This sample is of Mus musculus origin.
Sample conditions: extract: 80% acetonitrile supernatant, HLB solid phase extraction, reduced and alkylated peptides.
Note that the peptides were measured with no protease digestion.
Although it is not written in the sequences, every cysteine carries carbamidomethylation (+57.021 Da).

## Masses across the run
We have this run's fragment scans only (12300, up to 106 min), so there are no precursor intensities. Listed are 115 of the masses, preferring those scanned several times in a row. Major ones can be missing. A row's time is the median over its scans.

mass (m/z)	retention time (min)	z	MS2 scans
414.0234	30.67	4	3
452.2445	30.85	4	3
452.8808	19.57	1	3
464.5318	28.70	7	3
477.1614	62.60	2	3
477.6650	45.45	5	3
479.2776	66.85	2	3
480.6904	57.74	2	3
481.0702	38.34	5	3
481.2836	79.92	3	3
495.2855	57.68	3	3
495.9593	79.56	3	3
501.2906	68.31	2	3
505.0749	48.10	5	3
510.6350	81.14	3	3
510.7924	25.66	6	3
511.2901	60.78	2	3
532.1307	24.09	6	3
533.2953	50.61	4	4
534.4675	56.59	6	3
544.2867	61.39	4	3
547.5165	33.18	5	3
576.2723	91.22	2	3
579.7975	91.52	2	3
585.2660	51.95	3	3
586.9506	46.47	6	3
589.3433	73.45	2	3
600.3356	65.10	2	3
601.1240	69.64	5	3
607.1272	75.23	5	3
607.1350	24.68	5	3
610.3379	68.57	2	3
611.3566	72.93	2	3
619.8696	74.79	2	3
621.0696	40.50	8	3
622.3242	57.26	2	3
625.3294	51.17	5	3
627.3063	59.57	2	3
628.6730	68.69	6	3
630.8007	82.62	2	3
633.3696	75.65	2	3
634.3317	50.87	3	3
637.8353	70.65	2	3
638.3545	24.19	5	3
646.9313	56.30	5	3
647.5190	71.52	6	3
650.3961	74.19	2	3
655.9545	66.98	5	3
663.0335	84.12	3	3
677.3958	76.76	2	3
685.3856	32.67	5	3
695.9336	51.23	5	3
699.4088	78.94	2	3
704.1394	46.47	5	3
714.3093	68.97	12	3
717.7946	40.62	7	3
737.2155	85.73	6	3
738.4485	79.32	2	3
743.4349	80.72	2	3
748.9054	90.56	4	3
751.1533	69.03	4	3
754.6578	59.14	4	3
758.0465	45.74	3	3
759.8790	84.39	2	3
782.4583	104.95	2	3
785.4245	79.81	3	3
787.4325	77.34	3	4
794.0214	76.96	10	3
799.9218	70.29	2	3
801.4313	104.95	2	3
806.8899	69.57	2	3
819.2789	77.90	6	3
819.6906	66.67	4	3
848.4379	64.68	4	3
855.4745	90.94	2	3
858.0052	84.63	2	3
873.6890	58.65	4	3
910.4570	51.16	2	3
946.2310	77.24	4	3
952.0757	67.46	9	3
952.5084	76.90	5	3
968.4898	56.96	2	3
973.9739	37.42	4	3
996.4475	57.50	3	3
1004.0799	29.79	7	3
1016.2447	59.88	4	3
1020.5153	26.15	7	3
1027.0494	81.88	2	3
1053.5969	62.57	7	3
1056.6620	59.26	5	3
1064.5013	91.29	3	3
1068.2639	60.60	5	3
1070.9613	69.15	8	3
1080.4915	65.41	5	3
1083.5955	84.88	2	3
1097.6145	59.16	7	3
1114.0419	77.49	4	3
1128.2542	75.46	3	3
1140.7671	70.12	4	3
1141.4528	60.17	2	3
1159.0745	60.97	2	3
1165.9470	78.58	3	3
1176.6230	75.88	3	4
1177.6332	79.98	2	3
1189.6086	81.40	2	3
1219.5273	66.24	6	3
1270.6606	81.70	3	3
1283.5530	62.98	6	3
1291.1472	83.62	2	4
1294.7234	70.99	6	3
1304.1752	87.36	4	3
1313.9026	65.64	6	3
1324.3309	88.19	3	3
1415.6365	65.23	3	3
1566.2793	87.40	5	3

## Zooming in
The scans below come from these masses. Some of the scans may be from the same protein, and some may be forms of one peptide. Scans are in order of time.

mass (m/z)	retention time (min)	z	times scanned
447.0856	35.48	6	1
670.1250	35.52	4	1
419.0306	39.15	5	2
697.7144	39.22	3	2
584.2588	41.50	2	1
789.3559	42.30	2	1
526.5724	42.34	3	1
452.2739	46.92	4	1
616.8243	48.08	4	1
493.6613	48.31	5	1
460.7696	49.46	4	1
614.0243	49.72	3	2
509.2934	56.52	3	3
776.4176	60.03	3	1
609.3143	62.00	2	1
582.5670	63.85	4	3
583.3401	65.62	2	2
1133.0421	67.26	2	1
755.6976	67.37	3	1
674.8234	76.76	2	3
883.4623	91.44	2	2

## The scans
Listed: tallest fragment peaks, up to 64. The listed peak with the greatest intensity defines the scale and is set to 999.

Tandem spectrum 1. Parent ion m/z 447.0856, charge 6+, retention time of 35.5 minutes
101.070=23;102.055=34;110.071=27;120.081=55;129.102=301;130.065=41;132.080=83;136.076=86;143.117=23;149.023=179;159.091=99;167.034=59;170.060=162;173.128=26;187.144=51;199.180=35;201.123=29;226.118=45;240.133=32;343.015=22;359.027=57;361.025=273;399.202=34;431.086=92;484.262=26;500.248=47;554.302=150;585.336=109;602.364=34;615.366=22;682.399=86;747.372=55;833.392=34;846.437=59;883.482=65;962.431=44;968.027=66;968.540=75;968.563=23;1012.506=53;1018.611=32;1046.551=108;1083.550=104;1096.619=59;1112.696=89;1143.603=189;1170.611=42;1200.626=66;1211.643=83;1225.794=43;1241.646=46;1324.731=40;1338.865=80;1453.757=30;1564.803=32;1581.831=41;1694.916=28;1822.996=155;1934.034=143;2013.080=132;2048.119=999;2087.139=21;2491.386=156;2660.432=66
Marked peaks:
554.302: y4+
682.399: y5+
1012.506: y8+
1083.550: y9+
1211.643: y10+
1324.731: y11+
1453.757: y12+
1581.831: y13+
1694.916: y14+
1822.996: y15+
2048.119: y17+
2491.386: y21+
1564.803: y13-NH3+
1934.034: y16-NH3+
399.202: b3-NH3+
500.248: b4-NH3+
226.118: int. PQ
101.070: imm Q
102.055: imm E
110.071: imm H
159.091: imm W
Proposed sequence: WTKTLPQKIQELKASQDKHREL (near certain)
From: Acylcarnitine hydrolase (Ces2c, Q91WG0)

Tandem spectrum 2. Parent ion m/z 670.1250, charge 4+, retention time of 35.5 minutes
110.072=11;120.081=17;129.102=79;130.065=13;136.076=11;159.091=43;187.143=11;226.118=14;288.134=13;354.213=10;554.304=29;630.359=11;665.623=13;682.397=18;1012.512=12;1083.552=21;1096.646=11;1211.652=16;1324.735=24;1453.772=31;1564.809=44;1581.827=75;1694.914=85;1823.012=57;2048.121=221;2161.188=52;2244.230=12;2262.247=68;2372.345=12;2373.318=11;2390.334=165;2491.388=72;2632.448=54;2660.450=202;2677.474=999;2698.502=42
The same neutral mass as scan 1, in a different charge state and at about the same time. Shared peaks include scan 1's y10+, y11+, y12+, y13+, y14+, y15+, y17+ and y21+.
Marked peaks:
554.304: y4+
682.397: y5+
1012.512: y8+
1083.552: y9+
1211.652: y10+
1324.735: y11+
1453.772: y12+
1581.827: y13+
1694.914: y14+
1823.012: y15+
2048.121: y17+
2161.188: y18+
2262.247: y19+
2390.334: y20+
2491.388: y21+
288.134: b2+
630.359: b5+
1096.646: b9+
1564.809: y13-NH3+
2372.345: y20-H2O+
2373.318: y20-NH3+
665.623: parent-H2O++++
2677.474: parent+
226.118: int. PQ
354.213: int. PQK
110.072: imm H
159.091: imm W
Proposed sequence: WTKTLPQKIQELKASQDKHREL (near certain)
From: Acylcarnitine hydrolase (Ces2c, Q91WG0)

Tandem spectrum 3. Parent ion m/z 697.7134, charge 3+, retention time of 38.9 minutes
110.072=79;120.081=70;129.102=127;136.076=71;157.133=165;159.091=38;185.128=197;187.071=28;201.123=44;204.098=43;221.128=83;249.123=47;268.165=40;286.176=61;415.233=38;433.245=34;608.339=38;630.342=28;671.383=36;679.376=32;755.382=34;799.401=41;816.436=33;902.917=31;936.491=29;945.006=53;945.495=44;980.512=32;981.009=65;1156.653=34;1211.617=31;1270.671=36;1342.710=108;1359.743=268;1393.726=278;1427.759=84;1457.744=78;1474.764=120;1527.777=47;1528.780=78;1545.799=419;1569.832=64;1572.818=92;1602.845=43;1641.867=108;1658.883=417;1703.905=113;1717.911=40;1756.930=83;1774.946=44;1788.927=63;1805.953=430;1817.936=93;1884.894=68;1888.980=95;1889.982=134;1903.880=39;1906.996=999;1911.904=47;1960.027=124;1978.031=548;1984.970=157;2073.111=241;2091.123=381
Marked peaks:
204.098: y2+
608.339: y5+
679.376: y6+
816.436: y7+
1359.743: y11+
1474.764: y12+
1545.799: y13+
1658.883: y14+
1805.953: y15+
1906.996: y16+
1978.031: y17+
185.128: b2+
286.176: b3+
433.245: b4+
1774.946: b15+
187.071: y2-NH3+
799.401: y7-NH3+
1342.710: y11-NH3+
1457.744: y12-NH3+
1527.777: y13-H2O+
1528.780: y13-NH3+
1641.867: y14-NH3+
1788.927: y15-NH3+
1888.980: y16-H2O+
1889.982: y16-NH3+
945.006: y16-H2O++
945.495: y16-NH3++
1960.027: y17-H2O+
980.512: y17-H2O++
981.009: y17-NH3++
268.165: b3-H2O+
415.233: b4-H2O+
1756.930: b15-H2O+
157.133: a2+
2091.123: parent+
221.128: int. TF-CO
249.123: int. TF
110.072: imm H
120.081: imm F
136.076: imm Y
Proposed sequence: IATFIADHIRHHAKYLNA (near certain)
From: S-formylglutathione hydrolase (Esd, Q9R0P3)

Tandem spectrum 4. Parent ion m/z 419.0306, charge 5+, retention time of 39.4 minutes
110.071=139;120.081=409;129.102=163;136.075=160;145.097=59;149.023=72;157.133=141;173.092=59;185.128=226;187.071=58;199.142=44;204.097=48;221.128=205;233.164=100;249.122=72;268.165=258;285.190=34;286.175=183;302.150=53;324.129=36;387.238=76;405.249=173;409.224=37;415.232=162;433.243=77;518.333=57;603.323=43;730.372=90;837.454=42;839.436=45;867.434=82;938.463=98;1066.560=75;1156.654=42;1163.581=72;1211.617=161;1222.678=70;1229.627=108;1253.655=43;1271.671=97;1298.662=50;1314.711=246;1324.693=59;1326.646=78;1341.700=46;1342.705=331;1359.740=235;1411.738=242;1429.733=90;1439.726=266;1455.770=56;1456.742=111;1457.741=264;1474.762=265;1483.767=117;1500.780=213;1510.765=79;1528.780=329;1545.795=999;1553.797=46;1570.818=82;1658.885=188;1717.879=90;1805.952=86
The same neutral mass as scan 3, at another charge and at about the same time. The peaks in common include scan 3's b3+, b4+, y2+, y11+, y12+, y13+, y14+ and y15+.
Marked peaks:
204.097: y2+
1222.678: y10+
1359.740: y11+
1474.762: y12+
1545.795: y13+
1658.885: y14+
1805.952: y15+
185.128: b2+
286.175: b3+
433.243: b4+
187.071: y2-NH3+
603.323: y10-NH3++
1342.705: y11-NH3+
1456.742: y12-H2O+
1457.741: y12-NH3+
1528.780: y13-NH3+
268.165: b3-H2O+
415.232: b4-H2O+
157.133: a2+
405.249: a4+
145.097: int. AT-CO
173.092: int. AT
221.128: int. TF-CO
249.122: int. TF
324.129: int. ADH
110.071: imm H
120.081: imm F
136.075: imm Y
Proposed sequence: IATFIADHIRHHAKYLNA (near certain)
From: S-formylglutathione hydrolase (Esd, Q9R0P3)

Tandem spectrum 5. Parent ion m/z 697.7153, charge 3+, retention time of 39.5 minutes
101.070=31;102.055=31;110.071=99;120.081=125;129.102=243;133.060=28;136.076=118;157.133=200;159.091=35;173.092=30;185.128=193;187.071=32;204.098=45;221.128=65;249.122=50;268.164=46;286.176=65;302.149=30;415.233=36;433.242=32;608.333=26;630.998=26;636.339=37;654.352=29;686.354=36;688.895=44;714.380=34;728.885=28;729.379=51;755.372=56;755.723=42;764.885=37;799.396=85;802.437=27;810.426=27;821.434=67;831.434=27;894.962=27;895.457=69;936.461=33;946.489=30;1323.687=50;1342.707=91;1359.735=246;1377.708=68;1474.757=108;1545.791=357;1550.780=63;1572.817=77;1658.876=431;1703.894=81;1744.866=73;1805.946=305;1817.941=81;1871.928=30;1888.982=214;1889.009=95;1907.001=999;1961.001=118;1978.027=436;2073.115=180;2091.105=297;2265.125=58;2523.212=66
Same precursor as scan 3. Recurring here: scan 3's y5+, y11+, y12+, y13+, y14+, y15+, y16+ and y17+.
Marked peaks:
204.098: y2+
608.333: y5+
1359.735: y11+
1474.757: y12+
1545.791: y13+
1658.876: y14+
1805.946: y15+
1907.001: y16+
636.339: y16+++
1978.027: y17+
185.128: b2+
286.176: b3+
433.242: b4+
187.071: y2-NH3+
799.396: y7-NH3+
936.461: y8-NH3+
1342.707: y11-NH3+
728.885: y12-H2O++
729.379: y12-NH3++
764.885: y13-NH3++
821.434: y14-NH3++
894.962: y15-NH3++
1888.982: y16-H2O+
1961.001: y17-NH3+
268.164: b3-H2O+
415.233: b4-H2O+
714.380: b7-H2O+
157.133: a2+
2091.105: parent+
173.092: int. AT
221.128: int. TF-CO
249.122: int. TF
110.071: imm H
120.081: imm F
136.076: imm Y
Proposed sequence: IATFIADHIRHHAKYLNA (near certain)
From: S-formylglutathione hydrolase (Esd, Q9R0P3)

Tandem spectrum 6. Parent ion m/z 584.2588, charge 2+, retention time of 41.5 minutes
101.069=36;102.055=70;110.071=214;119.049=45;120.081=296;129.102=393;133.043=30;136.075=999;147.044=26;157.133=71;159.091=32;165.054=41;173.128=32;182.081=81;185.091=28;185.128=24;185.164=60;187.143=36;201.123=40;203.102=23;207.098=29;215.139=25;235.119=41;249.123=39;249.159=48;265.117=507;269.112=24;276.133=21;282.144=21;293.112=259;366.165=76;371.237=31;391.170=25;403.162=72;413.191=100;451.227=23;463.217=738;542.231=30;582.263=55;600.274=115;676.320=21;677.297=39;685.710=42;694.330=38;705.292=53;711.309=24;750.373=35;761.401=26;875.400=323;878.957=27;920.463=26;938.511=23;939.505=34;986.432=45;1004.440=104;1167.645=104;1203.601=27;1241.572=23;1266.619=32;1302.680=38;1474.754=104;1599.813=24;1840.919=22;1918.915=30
Marked peaks:
182.081: y1+
269.112: y2+
366.165: y3+
463.217: y4+
600.274: y5+
875.400: y7+
1004.440: y8+
293.112: b2+
705.292: b5+
986.432: b8+
582.263: y5-H2O+
711.309: y6-NH3+
265.117: a2+
677.297: a5+
185.091: int. PS
235.119: int. HP
276.133: int. FQ
282.144: int. PPS
413.191: int. FQH
542.231: int. EFQH
101.069: imm Q
102.055: imm E
110.071: imm H
120.081: imm F
136.075: imm Y
Proposed sequence: YEFQHPPSY (near certain)
From: Acylcarnitine hydrolase (Ces2c, Q91WG0)

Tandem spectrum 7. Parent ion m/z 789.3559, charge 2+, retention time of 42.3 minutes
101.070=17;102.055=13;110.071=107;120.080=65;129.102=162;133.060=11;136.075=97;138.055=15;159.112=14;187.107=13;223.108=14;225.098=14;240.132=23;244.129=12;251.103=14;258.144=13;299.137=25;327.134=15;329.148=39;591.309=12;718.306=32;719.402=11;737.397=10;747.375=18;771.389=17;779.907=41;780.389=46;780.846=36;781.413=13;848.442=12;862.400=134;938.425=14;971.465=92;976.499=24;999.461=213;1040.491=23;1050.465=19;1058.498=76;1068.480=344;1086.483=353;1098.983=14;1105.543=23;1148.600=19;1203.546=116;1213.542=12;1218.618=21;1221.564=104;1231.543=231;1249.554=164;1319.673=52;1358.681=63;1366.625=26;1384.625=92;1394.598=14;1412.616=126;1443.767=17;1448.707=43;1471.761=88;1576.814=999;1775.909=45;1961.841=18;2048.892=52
Marked peaks:
329.148: y2+
747.375: b6+
862.400: b7+
999.461: b8+
1086.483: b9+
1249.554: b10+
1412.616: b11+
1068.480: b9-H2O+
1231.543: b10-H2O+
1394.598: b11-H2O+
971.465: a8+
1058.498: a9+
1221.564: a10+
1384.625: a11+
780.846: parent-NH3++
223.108: int. SY-CO
225.098: int. HS
251.103: int. SY
299.137: int. YY-CO
327.134: int. YY
101.070: imm Q
102.055: imm E
110.071: imm H
120.080: imm F
136.075: imm Y
Proposed sequence: RLQEGYDHSYYF (near certain)
From: S-formylglutathione hydrolase (Esd, Q9R0P3)

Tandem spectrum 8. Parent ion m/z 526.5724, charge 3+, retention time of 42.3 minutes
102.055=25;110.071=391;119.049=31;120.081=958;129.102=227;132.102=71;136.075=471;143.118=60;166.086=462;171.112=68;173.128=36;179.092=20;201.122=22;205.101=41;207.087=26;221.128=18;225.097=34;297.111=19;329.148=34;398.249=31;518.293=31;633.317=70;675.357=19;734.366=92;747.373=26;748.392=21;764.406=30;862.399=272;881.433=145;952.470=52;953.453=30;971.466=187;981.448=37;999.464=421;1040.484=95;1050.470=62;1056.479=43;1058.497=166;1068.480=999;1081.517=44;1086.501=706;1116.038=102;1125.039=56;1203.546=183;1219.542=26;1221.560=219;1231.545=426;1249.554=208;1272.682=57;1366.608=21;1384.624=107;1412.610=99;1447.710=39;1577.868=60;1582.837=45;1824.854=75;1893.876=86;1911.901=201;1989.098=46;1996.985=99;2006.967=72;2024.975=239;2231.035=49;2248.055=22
Same neutral mass as scan 7, in a different charge state and at about the same time. The peaks in common include scan 7's b6+, b7+, b8+, b9+, b10+, b11+ and y2+.
Marked peaks:
166.086: y1+
329.148: y2+
398.249: b3+
747.373: b6+
862.399: b7+
999.464: b8+
1086.501: b9+
1249.554: b10+
1412.610: b11+
981.448: b8-H2O+
1068.480: b9-H2O+
1231.545: b10-H2O+
971.466: a8+
1058.497: a9+
1221.560: a10+
1384.624: a11+
207.087: int. HS-H2O
225.097: int. HS
102.055: imm E
110.071: imm H
120.081: imm F
136.075: imm Y
Proposed sequence: RLQEGYDHSYYF (near certain)
From: S-formylglutathione hydrolase (Esd, Q9R0P3)

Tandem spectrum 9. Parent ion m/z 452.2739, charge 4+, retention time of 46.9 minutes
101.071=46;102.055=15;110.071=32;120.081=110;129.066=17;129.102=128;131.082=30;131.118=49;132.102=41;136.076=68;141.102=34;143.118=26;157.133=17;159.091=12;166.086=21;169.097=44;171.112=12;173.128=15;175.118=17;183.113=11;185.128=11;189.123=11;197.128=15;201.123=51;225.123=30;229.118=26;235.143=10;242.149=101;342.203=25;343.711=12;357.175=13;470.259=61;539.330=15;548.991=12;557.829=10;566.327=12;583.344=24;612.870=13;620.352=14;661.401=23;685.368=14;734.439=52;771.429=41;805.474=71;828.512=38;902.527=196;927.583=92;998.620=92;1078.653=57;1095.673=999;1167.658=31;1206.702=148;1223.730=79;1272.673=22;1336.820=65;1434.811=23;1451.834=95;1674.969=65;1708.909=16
Marked peaks:
175.118: y1+
828.512: y8+
927.583: y9+
998.620: y10+
1095.673: y11+
1223.730: y12+
1336.820: y13+
1451.834: y14+
242.149: b2+
470.259: b4+
583.344: b5+
1078.653: y11-NH3+
1206.702: y12-NH3+
1434.811: y14-NH3+
1674.969: y16-H2O+
225.123: b2-NH3+
129.066: int. AG
141.102: int. PA-CO
143.118: int. AV-CO
157.133: int. AL-CO
169.097: int. PA
171.112: int. AV
185.128: int. AL
201.123: int. LD-CO
229.118: int. LD
342.203: int. LDI
357.175: int. QLD
101.071: imm Q
Proposed sequence: LQLDIQPAVGRALKAGR (near certain)
From: Acylcarnitine hydrolase (Ces2c, Q91WG0)

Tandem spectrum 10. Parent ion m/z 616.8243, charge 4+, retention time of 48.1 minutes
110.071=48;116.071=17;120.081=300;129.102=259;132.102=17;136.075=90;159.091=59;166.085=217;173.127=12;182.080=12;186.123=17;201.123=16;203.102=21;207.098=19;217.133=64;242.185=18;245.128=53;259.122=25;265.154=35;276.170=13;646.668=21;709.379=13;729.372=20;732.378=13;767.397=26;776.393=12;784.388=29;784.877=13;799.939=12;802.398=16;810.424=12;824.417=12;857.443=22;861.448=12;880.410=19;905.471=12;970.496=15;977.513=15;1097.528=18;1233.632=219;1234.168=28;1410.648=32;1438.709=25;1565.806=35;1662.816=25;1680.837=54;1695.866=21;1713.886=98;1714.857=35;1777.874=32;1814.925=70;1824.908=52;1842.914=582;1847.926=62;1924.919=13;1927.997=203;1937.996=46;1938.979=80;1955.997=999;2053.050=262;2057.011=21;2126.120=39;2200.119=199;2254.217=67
Marked peaks:
166.085: y1+
265.154: y2+
276.170: b2+
1713.886: b15+
857.443: b15++
1842.914: b16+
1955.997: b17+
2053.050: b18+
2200.119: b19+
1695.866: b15-H2O+
1824.908: b16-H2O+
1937.996: b17-H2O+
1938.979: b17-NH3+
1814.925: a16+
1927.997: a17+
217.133: int. PF-CO
245.128: int. PF
110.071: imm H
120.081: imm F
Proposed sequence: FKDVRPPHVKADHADEIPFVF (near certain)
From: Acylcarnitine hydrolase (Ces2c, Q91WG0)

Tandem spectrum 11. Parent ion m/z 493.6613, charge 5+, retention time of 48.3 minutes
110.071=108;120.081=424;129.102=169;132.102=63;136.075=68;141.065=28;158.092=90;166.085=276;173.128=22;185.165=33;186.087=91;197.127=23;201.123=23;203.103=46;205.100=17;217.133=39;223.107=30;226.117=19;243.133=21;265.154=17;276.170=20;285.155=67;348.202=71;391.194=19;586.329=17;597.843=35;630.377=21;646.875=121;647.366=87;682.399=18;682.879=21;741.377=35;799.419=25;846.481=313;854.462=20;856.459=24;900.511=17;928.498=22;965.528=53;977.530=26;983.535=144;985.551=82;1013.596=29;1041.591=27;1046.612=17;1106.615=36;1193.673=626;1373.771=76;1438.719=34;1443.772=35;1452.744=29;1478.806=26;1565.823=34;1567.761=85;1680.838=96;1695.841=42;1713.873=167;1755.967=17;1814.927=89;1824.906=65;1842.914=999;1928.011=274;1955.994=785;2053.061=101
The same neutral mass as scan 10, in a different charge state and at about the same time. Shared peaks include that scan's b2+, b15+, b16+, b17+, b18+, y1+ and y2+.
Marked peaks:
166.085: y1+
265.154: y2+
276.170: b2+
391.194: b3+
977.530: b8+
1713.873: b15+
1842.914: b16+
1955.994: b17+
2053.061: b18+
1695.841: b15-H2O+
1824.906: b16-H2O+
1814.927: a16+
1928.011: a17+
243.133: int. EI
110.071: imm H
120.081: imm F
Proposed sequence: FKDVRPPHVKADHADEIPFVF (very likely)
From: Acylcarnitine hydrolase (Ces2c, Q91WG0)

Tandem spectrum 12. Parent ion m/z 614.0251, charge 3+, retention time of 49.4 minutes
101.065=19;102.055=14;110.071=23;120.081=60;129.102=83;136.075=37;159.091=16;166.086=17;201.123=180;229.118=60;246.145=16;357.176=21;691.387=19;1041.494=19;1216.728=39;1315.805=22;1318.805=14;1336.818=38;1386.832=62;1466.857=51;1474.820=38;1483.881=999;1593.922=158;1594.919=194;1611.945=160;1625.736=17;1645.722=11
Marked peaks:
166.086: y1+
691.387: y6+
1216.728: y11+
1315.805: y12+
1386.832: y13+
1483.881: y14+
1611.945: y15+
229.118: b2+
357.176: b3+
1466.857: y14-NH3+
1594.919: y15-NH3+
201.123: a2+
120.081: imm F
Proposed sequence: DIQPAVGRALKAGRLQF (very likely)
From: Acylcarnitine hydrolase (Ces2c, Q91WG0)

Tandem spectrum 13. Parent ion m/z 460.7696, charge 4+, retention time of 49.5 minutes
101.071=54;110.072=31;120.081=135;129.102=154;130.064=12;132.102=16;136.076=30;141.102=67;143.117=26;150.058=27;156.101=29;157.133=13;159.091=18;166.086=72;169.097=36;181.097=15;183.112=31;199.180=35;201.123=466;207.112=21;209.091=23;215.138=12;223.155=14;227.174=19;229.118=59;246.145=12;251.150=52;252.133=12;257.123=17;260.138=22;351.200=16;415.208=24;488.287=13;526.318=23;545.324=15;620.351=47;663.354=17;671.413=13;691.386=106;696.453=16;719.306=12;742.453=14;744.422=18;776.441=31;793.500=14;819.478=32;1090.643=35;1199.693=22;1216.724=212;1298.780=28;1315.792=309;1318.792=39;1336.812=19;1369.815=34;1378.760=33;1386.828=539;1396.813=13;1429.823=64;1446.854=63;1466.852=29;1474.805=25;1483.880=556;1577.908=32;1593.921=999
The same neutral mass as scan 12, at another charge and at about the same time. Shared peaks include scan 12's b2+, y1+, y6+, y11+, y12+, y13+ and y14+.
Marked peaks:
166.086: y1+
620.351: y5+
691.386: y6+
819.478: y7+
1216.724: y11+
1315.792: y12+
1386.828: y13+
1483.880: y14+
229.118: b2+
1199.693: y11-NH3+
1466.852: y14-NH3+
201.123: a2+
141.102: int. PA-CO
169.097: int. PA
101.071: imm Q
120.081: imm F
Proposed sequence: DIQPAVGRALKAGRLQF (near certain)
From: Acylcarnitine hydrolase (Ces2c, Q91WG0)

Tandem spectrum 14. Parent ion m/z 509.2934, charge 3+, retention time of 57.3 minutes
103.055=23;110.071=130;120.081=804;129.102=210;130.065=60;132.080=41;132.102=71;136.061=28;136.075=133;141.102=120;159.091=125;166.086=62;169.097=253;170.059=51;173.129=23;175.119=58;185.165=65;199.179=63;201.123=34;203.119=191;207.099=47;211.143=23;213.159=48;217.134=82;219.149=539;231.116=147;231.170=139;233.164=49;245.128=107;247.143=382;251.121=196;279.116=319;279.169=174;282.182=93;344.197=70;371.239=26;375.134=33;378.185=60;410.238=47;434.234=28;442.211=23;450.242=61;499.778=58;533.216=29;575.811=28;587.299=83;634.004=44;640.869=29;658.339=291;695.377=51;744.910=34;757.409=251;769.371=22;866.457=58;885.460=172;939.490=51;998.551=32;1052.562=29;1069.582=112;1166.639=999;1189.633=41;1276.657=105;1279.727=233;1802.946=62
Marked peaks:
175.119: y1+
450.242: y3+
587.299: y4+
658.339: y5+
757.409: y6+
885.460: y7+
998.551: y8+
499.778: y8++
1069.582: y9+
1166.639: y10+
1279.727: y11+
247.143: b2+
1052.562: y9-NH3+
219.149: a2+
141.102: int. PA-CO
169.097: int. PA
185.165: int. VI-CO
211.143: int. IP
213.159: int. VI
282.182: int. IPA
410.238: int. PALQ
110.071: imm H
120.081: imm F
Proposed sequence: FVIPALQVAHFQR (near certain)
From: Acylcarnitine hydrolase (Ces2c, Q91WG0) (or a close relative)

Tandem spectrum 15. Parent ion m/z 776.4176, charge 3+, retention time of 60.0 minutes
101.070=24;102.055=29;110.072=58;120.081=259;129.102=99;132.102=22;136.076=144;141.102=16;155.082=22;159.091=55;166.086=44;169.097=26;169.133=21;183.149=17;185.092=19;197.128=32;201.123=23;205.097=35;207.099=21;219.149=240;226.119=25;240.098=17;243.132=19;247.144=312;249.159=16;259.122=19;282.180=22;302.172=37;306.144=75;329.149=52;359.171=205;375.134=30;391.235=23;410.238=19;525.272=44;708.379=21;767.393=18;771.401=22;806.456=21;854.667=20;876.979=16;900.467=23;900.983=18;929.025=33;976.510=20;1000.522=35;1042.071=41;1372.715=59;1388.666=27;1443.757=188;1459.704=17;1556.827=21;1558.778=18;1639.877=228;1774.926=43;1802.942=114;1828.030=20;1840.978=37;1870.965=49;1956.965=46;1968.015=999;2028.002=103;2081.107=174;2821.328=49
Compared with scan 14, the neutral mass is about 801.37 Da heavier. Recurring here: scan 14's b2+. Shifted by that mass, divided by the ion's charge: that scan's y1+ to 976.510 (y8+ here), y4+ to 1388.666 (y11+ here), y5+ to 1459.704 (y12+ here), y6+ to 1558.778 (y13+ here), y8++ to 900.467 (y15++ here).
Marked peaks:
166.086: y1+
329.149: y2+
525.272: y4+
976.510: y8+
1388.666: y11+
1459.704: y12+
1558.778: y13+
900.467: y15++
1870.965: y16+
1968.015: y17+
2081.107: y18+
247.144: b2+
219.149: a2+
141.102: int. PA-CO
169.097: int. PA
169.133: int. PV-CO
197.128: int. PV
282.180: int. IPA
410.238: int. PALQ
101.070: imm Q
110.072: imm H
120.081: imm F
136.076: imm Y
Proposed sequence: FVIPALQVAHFQRSHAPVYF (near certain)
From: Acylcarnitine hydrolase (Ces2c, Q91WG0) (or a close relative)

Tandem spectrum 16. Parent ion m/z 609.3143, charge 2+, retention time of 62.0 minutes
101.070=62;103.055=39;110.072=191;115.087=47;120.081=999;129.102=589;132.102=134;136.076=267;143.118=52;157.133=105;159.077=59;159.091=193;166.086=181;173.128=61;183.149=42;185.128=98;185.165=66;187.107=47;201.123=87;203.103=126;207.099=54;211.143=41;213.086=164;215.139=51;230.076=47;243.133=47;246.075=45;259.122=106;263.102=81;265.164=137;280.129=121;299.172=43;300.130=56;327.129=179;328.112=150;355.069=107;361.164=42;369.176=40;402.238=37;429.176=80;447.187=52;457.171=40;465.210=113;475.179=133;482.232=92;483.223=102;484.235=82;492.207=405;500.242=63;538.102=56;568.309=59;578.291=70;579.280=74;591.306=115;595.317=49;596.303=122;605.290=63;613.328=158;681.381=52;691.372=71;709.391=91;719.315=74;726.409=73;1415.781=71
Marked peaks:
166.086: y1+
280.129: y2+
492.207: y4+
605.290: y5+
201.123: b2+
500.242: b5+
613.328: b6+
726.409: b7+
263.102: y2-NH3+
475.179: y4-NH3+
482.232: b5-H2O+
483.223: b5-NH3+
595.317: b6-H2O+
596.303: b6-NH3+
709.391: b7-NH3+
173.128: a2+
299.172: int. GQL
300.130: int. NGQ
327.129: int. PDN
101.070: imm Q
120.081: imm F
Proposed sequence: LSNGQLLPDNF (very likely)
From: S-formylglutathione hydrolase (Esd, Q9R0P3)

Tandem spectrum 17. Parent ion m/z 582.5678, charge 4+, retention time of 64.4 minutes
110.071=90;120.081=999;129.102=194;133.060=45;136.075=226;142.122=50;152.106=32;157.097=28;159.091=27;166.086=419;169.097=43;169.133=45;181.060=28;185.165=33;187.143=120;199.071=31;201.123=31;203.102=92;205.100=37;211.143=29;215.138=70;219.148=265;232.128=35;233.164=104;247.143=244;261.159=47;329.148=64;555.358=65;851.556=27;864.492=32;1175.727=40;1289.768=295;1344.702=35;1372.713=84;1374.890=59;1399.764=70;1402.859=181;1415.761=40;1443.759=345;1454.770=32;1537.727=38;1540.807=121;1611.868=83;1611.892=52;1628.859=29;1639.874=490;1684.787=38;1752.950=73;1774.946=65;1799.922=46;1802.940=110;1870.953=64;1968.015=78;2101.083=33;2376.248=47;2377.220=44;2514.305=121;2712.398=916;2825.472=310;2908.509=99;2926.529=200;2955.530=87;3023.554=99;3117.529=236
Same neutral mass as scan 15, in a different charge state, but 4 min later. The peaks in common include that scan's b2+, y1+, y2+, y16+ and y17+.
Marked peaks:
166.086: y1+
329.148: y2+
1799.922: y15+
1870.953: y16+
1968.015: y17+
247.143: b2+
219.148: a2+
110.071: imm H
120.081: imm F
136.075: imm Y
Proposed sequence: FVIPALQVAHFQRSHAPVYF (very likely)
From: Acylcarnitine hydrolase (Ces2c, Q91WG0) (or a close relative)

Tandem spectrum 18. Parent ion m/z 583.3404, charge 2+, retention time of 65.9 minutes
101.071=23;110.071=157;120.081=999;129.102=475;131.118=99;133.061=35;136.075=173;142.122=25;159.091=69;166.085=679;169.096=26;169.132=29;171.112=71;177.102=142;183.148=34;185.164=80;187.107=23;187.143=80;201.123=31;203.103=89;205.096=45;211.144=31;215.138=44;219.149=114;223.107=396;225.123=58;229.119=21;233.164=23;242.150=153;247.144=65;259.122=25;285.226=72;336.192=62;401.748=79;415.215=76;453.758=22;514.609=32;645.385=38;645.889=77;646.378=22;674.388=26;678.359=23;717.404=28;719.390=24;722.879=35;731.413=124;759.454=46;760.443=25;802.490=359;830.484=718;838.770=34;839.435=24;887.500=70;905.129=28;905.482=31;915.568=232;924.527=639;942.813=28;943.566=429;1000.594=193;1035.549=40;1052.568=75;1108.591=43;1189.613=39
Marked peaks:
166.085: y1+
223.107: y2+
336.192: y3+
924.527: y8+
242.150: b2+
674.388: b5+
731.413: b6+
830.484: b7+
943.566: b8+
1000.594: b9+
205.096: y2-H2O+
1035.549: y9-NH3+
225.123: b2-NH3+
802.490: a7+
915.568: a8+
171.112: int. LG
101.071: imm Q
120.081: imm F
136.075: imm Y
Proposed sequence: IQYRLGVLGF (very likely)
From: Acylcarnitine hydrolase (Ces2c, Q91WG0) (or a close relative)

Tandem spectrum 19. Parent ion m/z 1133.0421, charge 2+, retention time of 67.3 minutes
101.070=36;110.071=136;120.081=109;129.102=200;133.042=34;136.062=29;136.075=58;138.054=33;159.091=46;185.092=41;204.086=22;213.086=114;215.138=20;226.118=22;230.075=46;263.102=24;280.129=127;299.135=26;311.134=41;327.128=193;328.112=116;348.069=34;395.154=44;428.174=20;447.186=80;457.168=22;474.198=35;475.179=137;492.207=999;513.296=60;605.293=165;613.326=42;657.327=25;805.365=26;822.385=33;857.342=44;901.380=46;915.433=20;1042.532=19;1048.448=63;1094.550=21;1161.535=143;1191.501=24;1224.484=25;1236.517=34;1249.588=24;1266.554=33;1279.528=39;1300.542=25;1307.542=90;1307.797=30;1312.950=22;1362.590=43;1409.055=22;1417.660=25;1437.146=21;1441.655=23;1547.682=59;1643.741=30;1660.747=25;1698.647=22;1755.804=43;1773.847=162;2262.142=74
Relative to scan 16, the neutral mass is about 1047.46 Da heavier. Recurring here: that scan's y2+, y4+ and y5+. Moved by the same mass: scan 16's b5+ to 1547.682 (b14+ here), b7+ to 1773.847 (b16+ here).
Marked peaks:
280.129: y2+
395.154: y3+
492.207: y4+
605.293: y5+
657.327: b6+
901.380: b8+
1048.448: b9+
1161.535: b10+
1362.590: b12+
1547.682: b14+
1660.747: b15+
1773.847: b16+
263.102: y2-NH3+
474.198: y4-H2O+
475.179: y4-NH3+
1643.741: b15-NH3+
822.385: b15-NH3++
185.092: int. PD-CO
213.086: int. PD
230.075: int. DN
327.128: int. PDN
101.070: imm Q
120.081: imm F
Proposed sequence: IDQGKDDEFLSNGQLLPDNF (near certain)
From: S-formylglutathione hydrolase (Esd, Q9R0P3)

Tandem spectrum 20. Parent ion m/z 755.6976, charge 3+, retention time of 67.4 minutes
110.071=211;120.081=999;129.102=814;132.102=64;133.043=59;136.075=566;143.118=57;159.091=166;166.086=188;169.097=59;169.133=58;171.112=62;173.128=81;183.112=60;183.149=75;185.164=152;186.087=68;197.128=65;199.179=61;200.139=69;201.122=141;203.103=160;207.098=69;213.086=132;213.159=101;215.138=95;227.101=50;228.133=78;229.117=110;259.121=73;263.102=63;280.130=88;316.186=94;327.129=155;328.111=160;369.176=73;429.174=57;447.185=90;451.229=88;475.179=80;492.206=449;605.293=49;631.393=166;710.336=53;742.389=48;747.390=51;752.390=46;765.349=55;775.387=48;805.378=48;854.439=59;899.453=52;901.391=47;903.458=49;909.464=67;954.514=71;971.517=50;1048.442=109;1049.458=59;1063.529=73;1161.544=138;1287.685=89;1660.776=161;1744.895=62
Same neutral mass as scan 19, at another charge and at about the same time. Shared peaks include scan 19's b8+, b9+, b10+, b15+, y2+, y4+ and y5+.
Marked peaks:
166.086: y1+
280.130: y2+
492.206: y4+
605.293: y5+
903.458: y8+
229.117: b2+
901.391: b8+
1048.442: b9+
1161.544: b10+
710.336: b13++
1660.776: b15+
263.102: y2-NH3+
475.179: y4-NH3+
765.349: b14-H2O++
201.122: a2+
327.129: int. PDN
120.081: imm F
Proposed sequence: IDQGKDDEFLSNGQLLPDNF (near certain)
From: S-formylglutathione hydrolase (Esd, Q9R0P3)

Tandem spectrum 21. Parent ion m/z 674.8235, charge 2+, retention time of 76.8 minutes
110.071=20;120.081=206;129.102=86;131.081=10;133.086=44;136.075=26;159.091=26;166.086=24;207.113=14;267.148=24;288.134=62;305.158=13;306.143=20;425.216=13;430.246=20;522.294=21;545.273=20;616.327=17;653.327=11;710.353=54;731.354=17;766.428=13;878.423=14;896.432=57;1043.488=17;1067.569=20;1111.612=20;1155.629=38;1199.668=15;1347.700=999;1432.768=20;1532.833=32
Marked peaks:
166.086: y1+
522.294: y4+
653.327: y5+
710.353: y6+
896.432: y7+
1043.488: y8+
306.143: b3+
878.423: y7-H2O+
288.134: b3-H2O+
131.081: a2+
430.246: int. GMKL
120.081: imm F
159.091: imm W
Proposed sequence: ASFFWGMKLDF (near certain)
From: Acylcarnitine hydrolase (Ces2c, Q91WG0)

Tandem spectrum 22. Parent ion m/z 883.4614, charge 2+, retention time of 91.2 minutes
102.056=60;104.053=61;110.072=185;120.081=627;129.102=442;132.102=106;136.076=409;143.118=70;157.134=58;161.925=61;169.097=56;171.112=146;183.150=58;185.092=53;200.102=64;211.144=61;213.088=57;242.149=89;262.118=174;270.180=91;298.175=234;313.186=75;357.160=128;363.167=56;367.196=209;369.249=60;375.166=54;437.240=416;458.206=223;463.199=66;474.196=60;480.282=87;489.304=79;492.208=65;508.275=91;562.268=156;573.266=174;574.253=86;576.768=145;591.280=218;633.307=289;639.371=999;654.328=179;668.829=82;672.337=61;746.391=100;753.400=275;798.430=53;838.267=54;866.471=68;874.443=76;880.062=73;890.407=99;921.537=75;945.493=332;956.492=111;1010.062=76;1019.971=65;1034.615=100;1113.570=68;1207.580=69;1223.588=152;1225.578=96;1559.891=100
Marked peaks:
132.102: y1+
639.371: y6+
185.092: b2+
298.175: b3+
458.206: b4+
672.337: b6+
956.492: b9+
654.328: b6-H2O+
1207.580: b12-NH3+
270.180: a3+
437.240: int. PPLE
508.275: int. PPLEA
102.056: imm E
Proposed sequence: (ac)-AALCLTVNAGNPPLEAL (near certain)
From: Bifunctional glutamate/proline--tRNA ligase (Eprs1, Q8CGC7)

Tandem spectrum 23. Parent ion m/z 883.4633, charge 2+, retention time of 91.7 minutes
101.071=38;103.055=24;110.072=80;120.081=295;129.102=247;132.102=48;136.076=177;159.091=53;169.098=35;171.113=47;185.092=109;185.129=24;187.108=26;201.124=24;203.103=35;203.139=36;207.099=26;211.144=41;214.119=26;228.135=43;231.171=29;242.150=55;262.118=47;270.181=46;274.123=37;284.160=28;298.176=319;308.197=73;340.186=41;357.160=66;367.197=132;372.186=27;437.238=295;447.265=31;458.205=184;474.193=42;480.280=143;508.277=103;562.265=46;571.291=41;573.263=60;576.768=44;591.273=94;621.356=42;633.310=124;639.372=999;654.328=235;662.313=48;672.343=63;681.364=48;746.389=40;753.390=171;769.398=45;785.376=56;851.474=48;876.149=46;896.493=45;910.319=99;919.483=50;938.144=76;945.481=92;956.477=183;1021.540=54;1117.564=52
The same precursor as scan 22. Recurring here: scan 22's b2+, b3+, b4+, b6+, y1+ and y6+.
Marked peaks:
132.102: y1+
203.139: y2+
639.372: y6+
185.092: b2+
298.176: b3+
458.205: b4+
571.291: b5+
672.343: b6+
185.129: y2-H2O+
621.356: y6-H2O+
654.328: b6-H2O+
753.390: b7-H2O+
270.181: a3+
201.124: int. TV
211.144: int. PL
214.119: int. VN
274.123: int. LC
308.197: int. PPL
340.186: int. PLE
437.238: int. PPLE
508.277: int. PPLEA
Proposed sequence: (ac)-AALCLTVNAGNPPLEAL (near certain)
From: Bifunctional glutamate/proline--tRNA ligase (Eprs1, Q8CGC7)

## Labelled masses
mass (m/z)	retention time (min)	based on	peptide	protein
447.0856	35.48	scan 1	WTKTLPQKIQELKASQDKHREL	Ces2c
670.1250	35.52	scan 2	WTKTLPQKIQELKASQDKHREL	Ces2c
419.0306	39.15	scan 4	IATFIADHIRHHAKYLNA	Esd
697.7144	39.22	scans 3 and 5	IATFIADHIRHHAKYLNA	Esd
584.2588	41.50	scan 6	YEFQHPPSY	Ces2c
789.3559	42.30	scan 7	RLQEGYDHSYYF	Esd
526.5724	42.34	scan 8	RLQEGYDHSYYF	Esd
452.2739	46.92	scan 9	LQLDIQPAVGRALKAGR	Ces2c
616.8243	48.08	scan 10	FKDVRPPHVKADHADEIPFVF	Ces2c
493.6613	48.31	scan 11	FKDVRPPHVKADHADEIPFVF	Ces2c
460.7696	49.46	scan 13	DIQPAVGRALKAGRLQF	Ces2c
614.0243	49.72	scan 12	DIQPAVGRALKAGRLQF	Ces2c
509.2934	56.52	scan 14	FVIPALQVAHFQR	Ces2c (or a close relative)
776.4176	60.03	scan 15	FVIPALQVAHFQRSHAPVYF	Ces2c (or a close relative)
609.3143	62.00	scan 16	LSNGQLLPDNF	Esd
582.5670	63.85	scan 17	FVIPALQVAHFQRSHAPVYF	Ces2c (or a close relative)
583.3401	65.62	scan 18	IQYRLGVLGF	Ces2c (or a close relative)
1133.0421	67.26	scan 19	IDQGKDDEFLSNGQLLPDNF	Esd
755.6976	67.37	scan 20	IDQGKDDEFLSNGQLLPDNF	Esd
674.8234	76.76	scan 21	ASFFWGMKLDF	Ces2c
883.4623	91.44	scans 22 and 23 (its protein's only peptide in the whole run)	(ac)-AALCLTVNAGNPPLEAL	Eprs1 (rests on one peptide)

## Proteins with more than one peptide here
- Scans 1, 2, 6, 9, 10, 11, 12, 13, 14, 15, 17, 18 and 21: 9 peptides of Acylcarnitine hydrolase (Ces2c, Q91WG0). These scans cover residues 177-186, 418-478 and 520-561 of its 561 residues. 3 of the peptides could also come from a close relative.
- Scans 3, 4, 5, 7, 8, 16, 19 and 20: 4 peptides of S-formylglutathione hydrolase (Esd, Q9R0P3). These scans cover residues 220-239 and 253-282 of its 282 residues.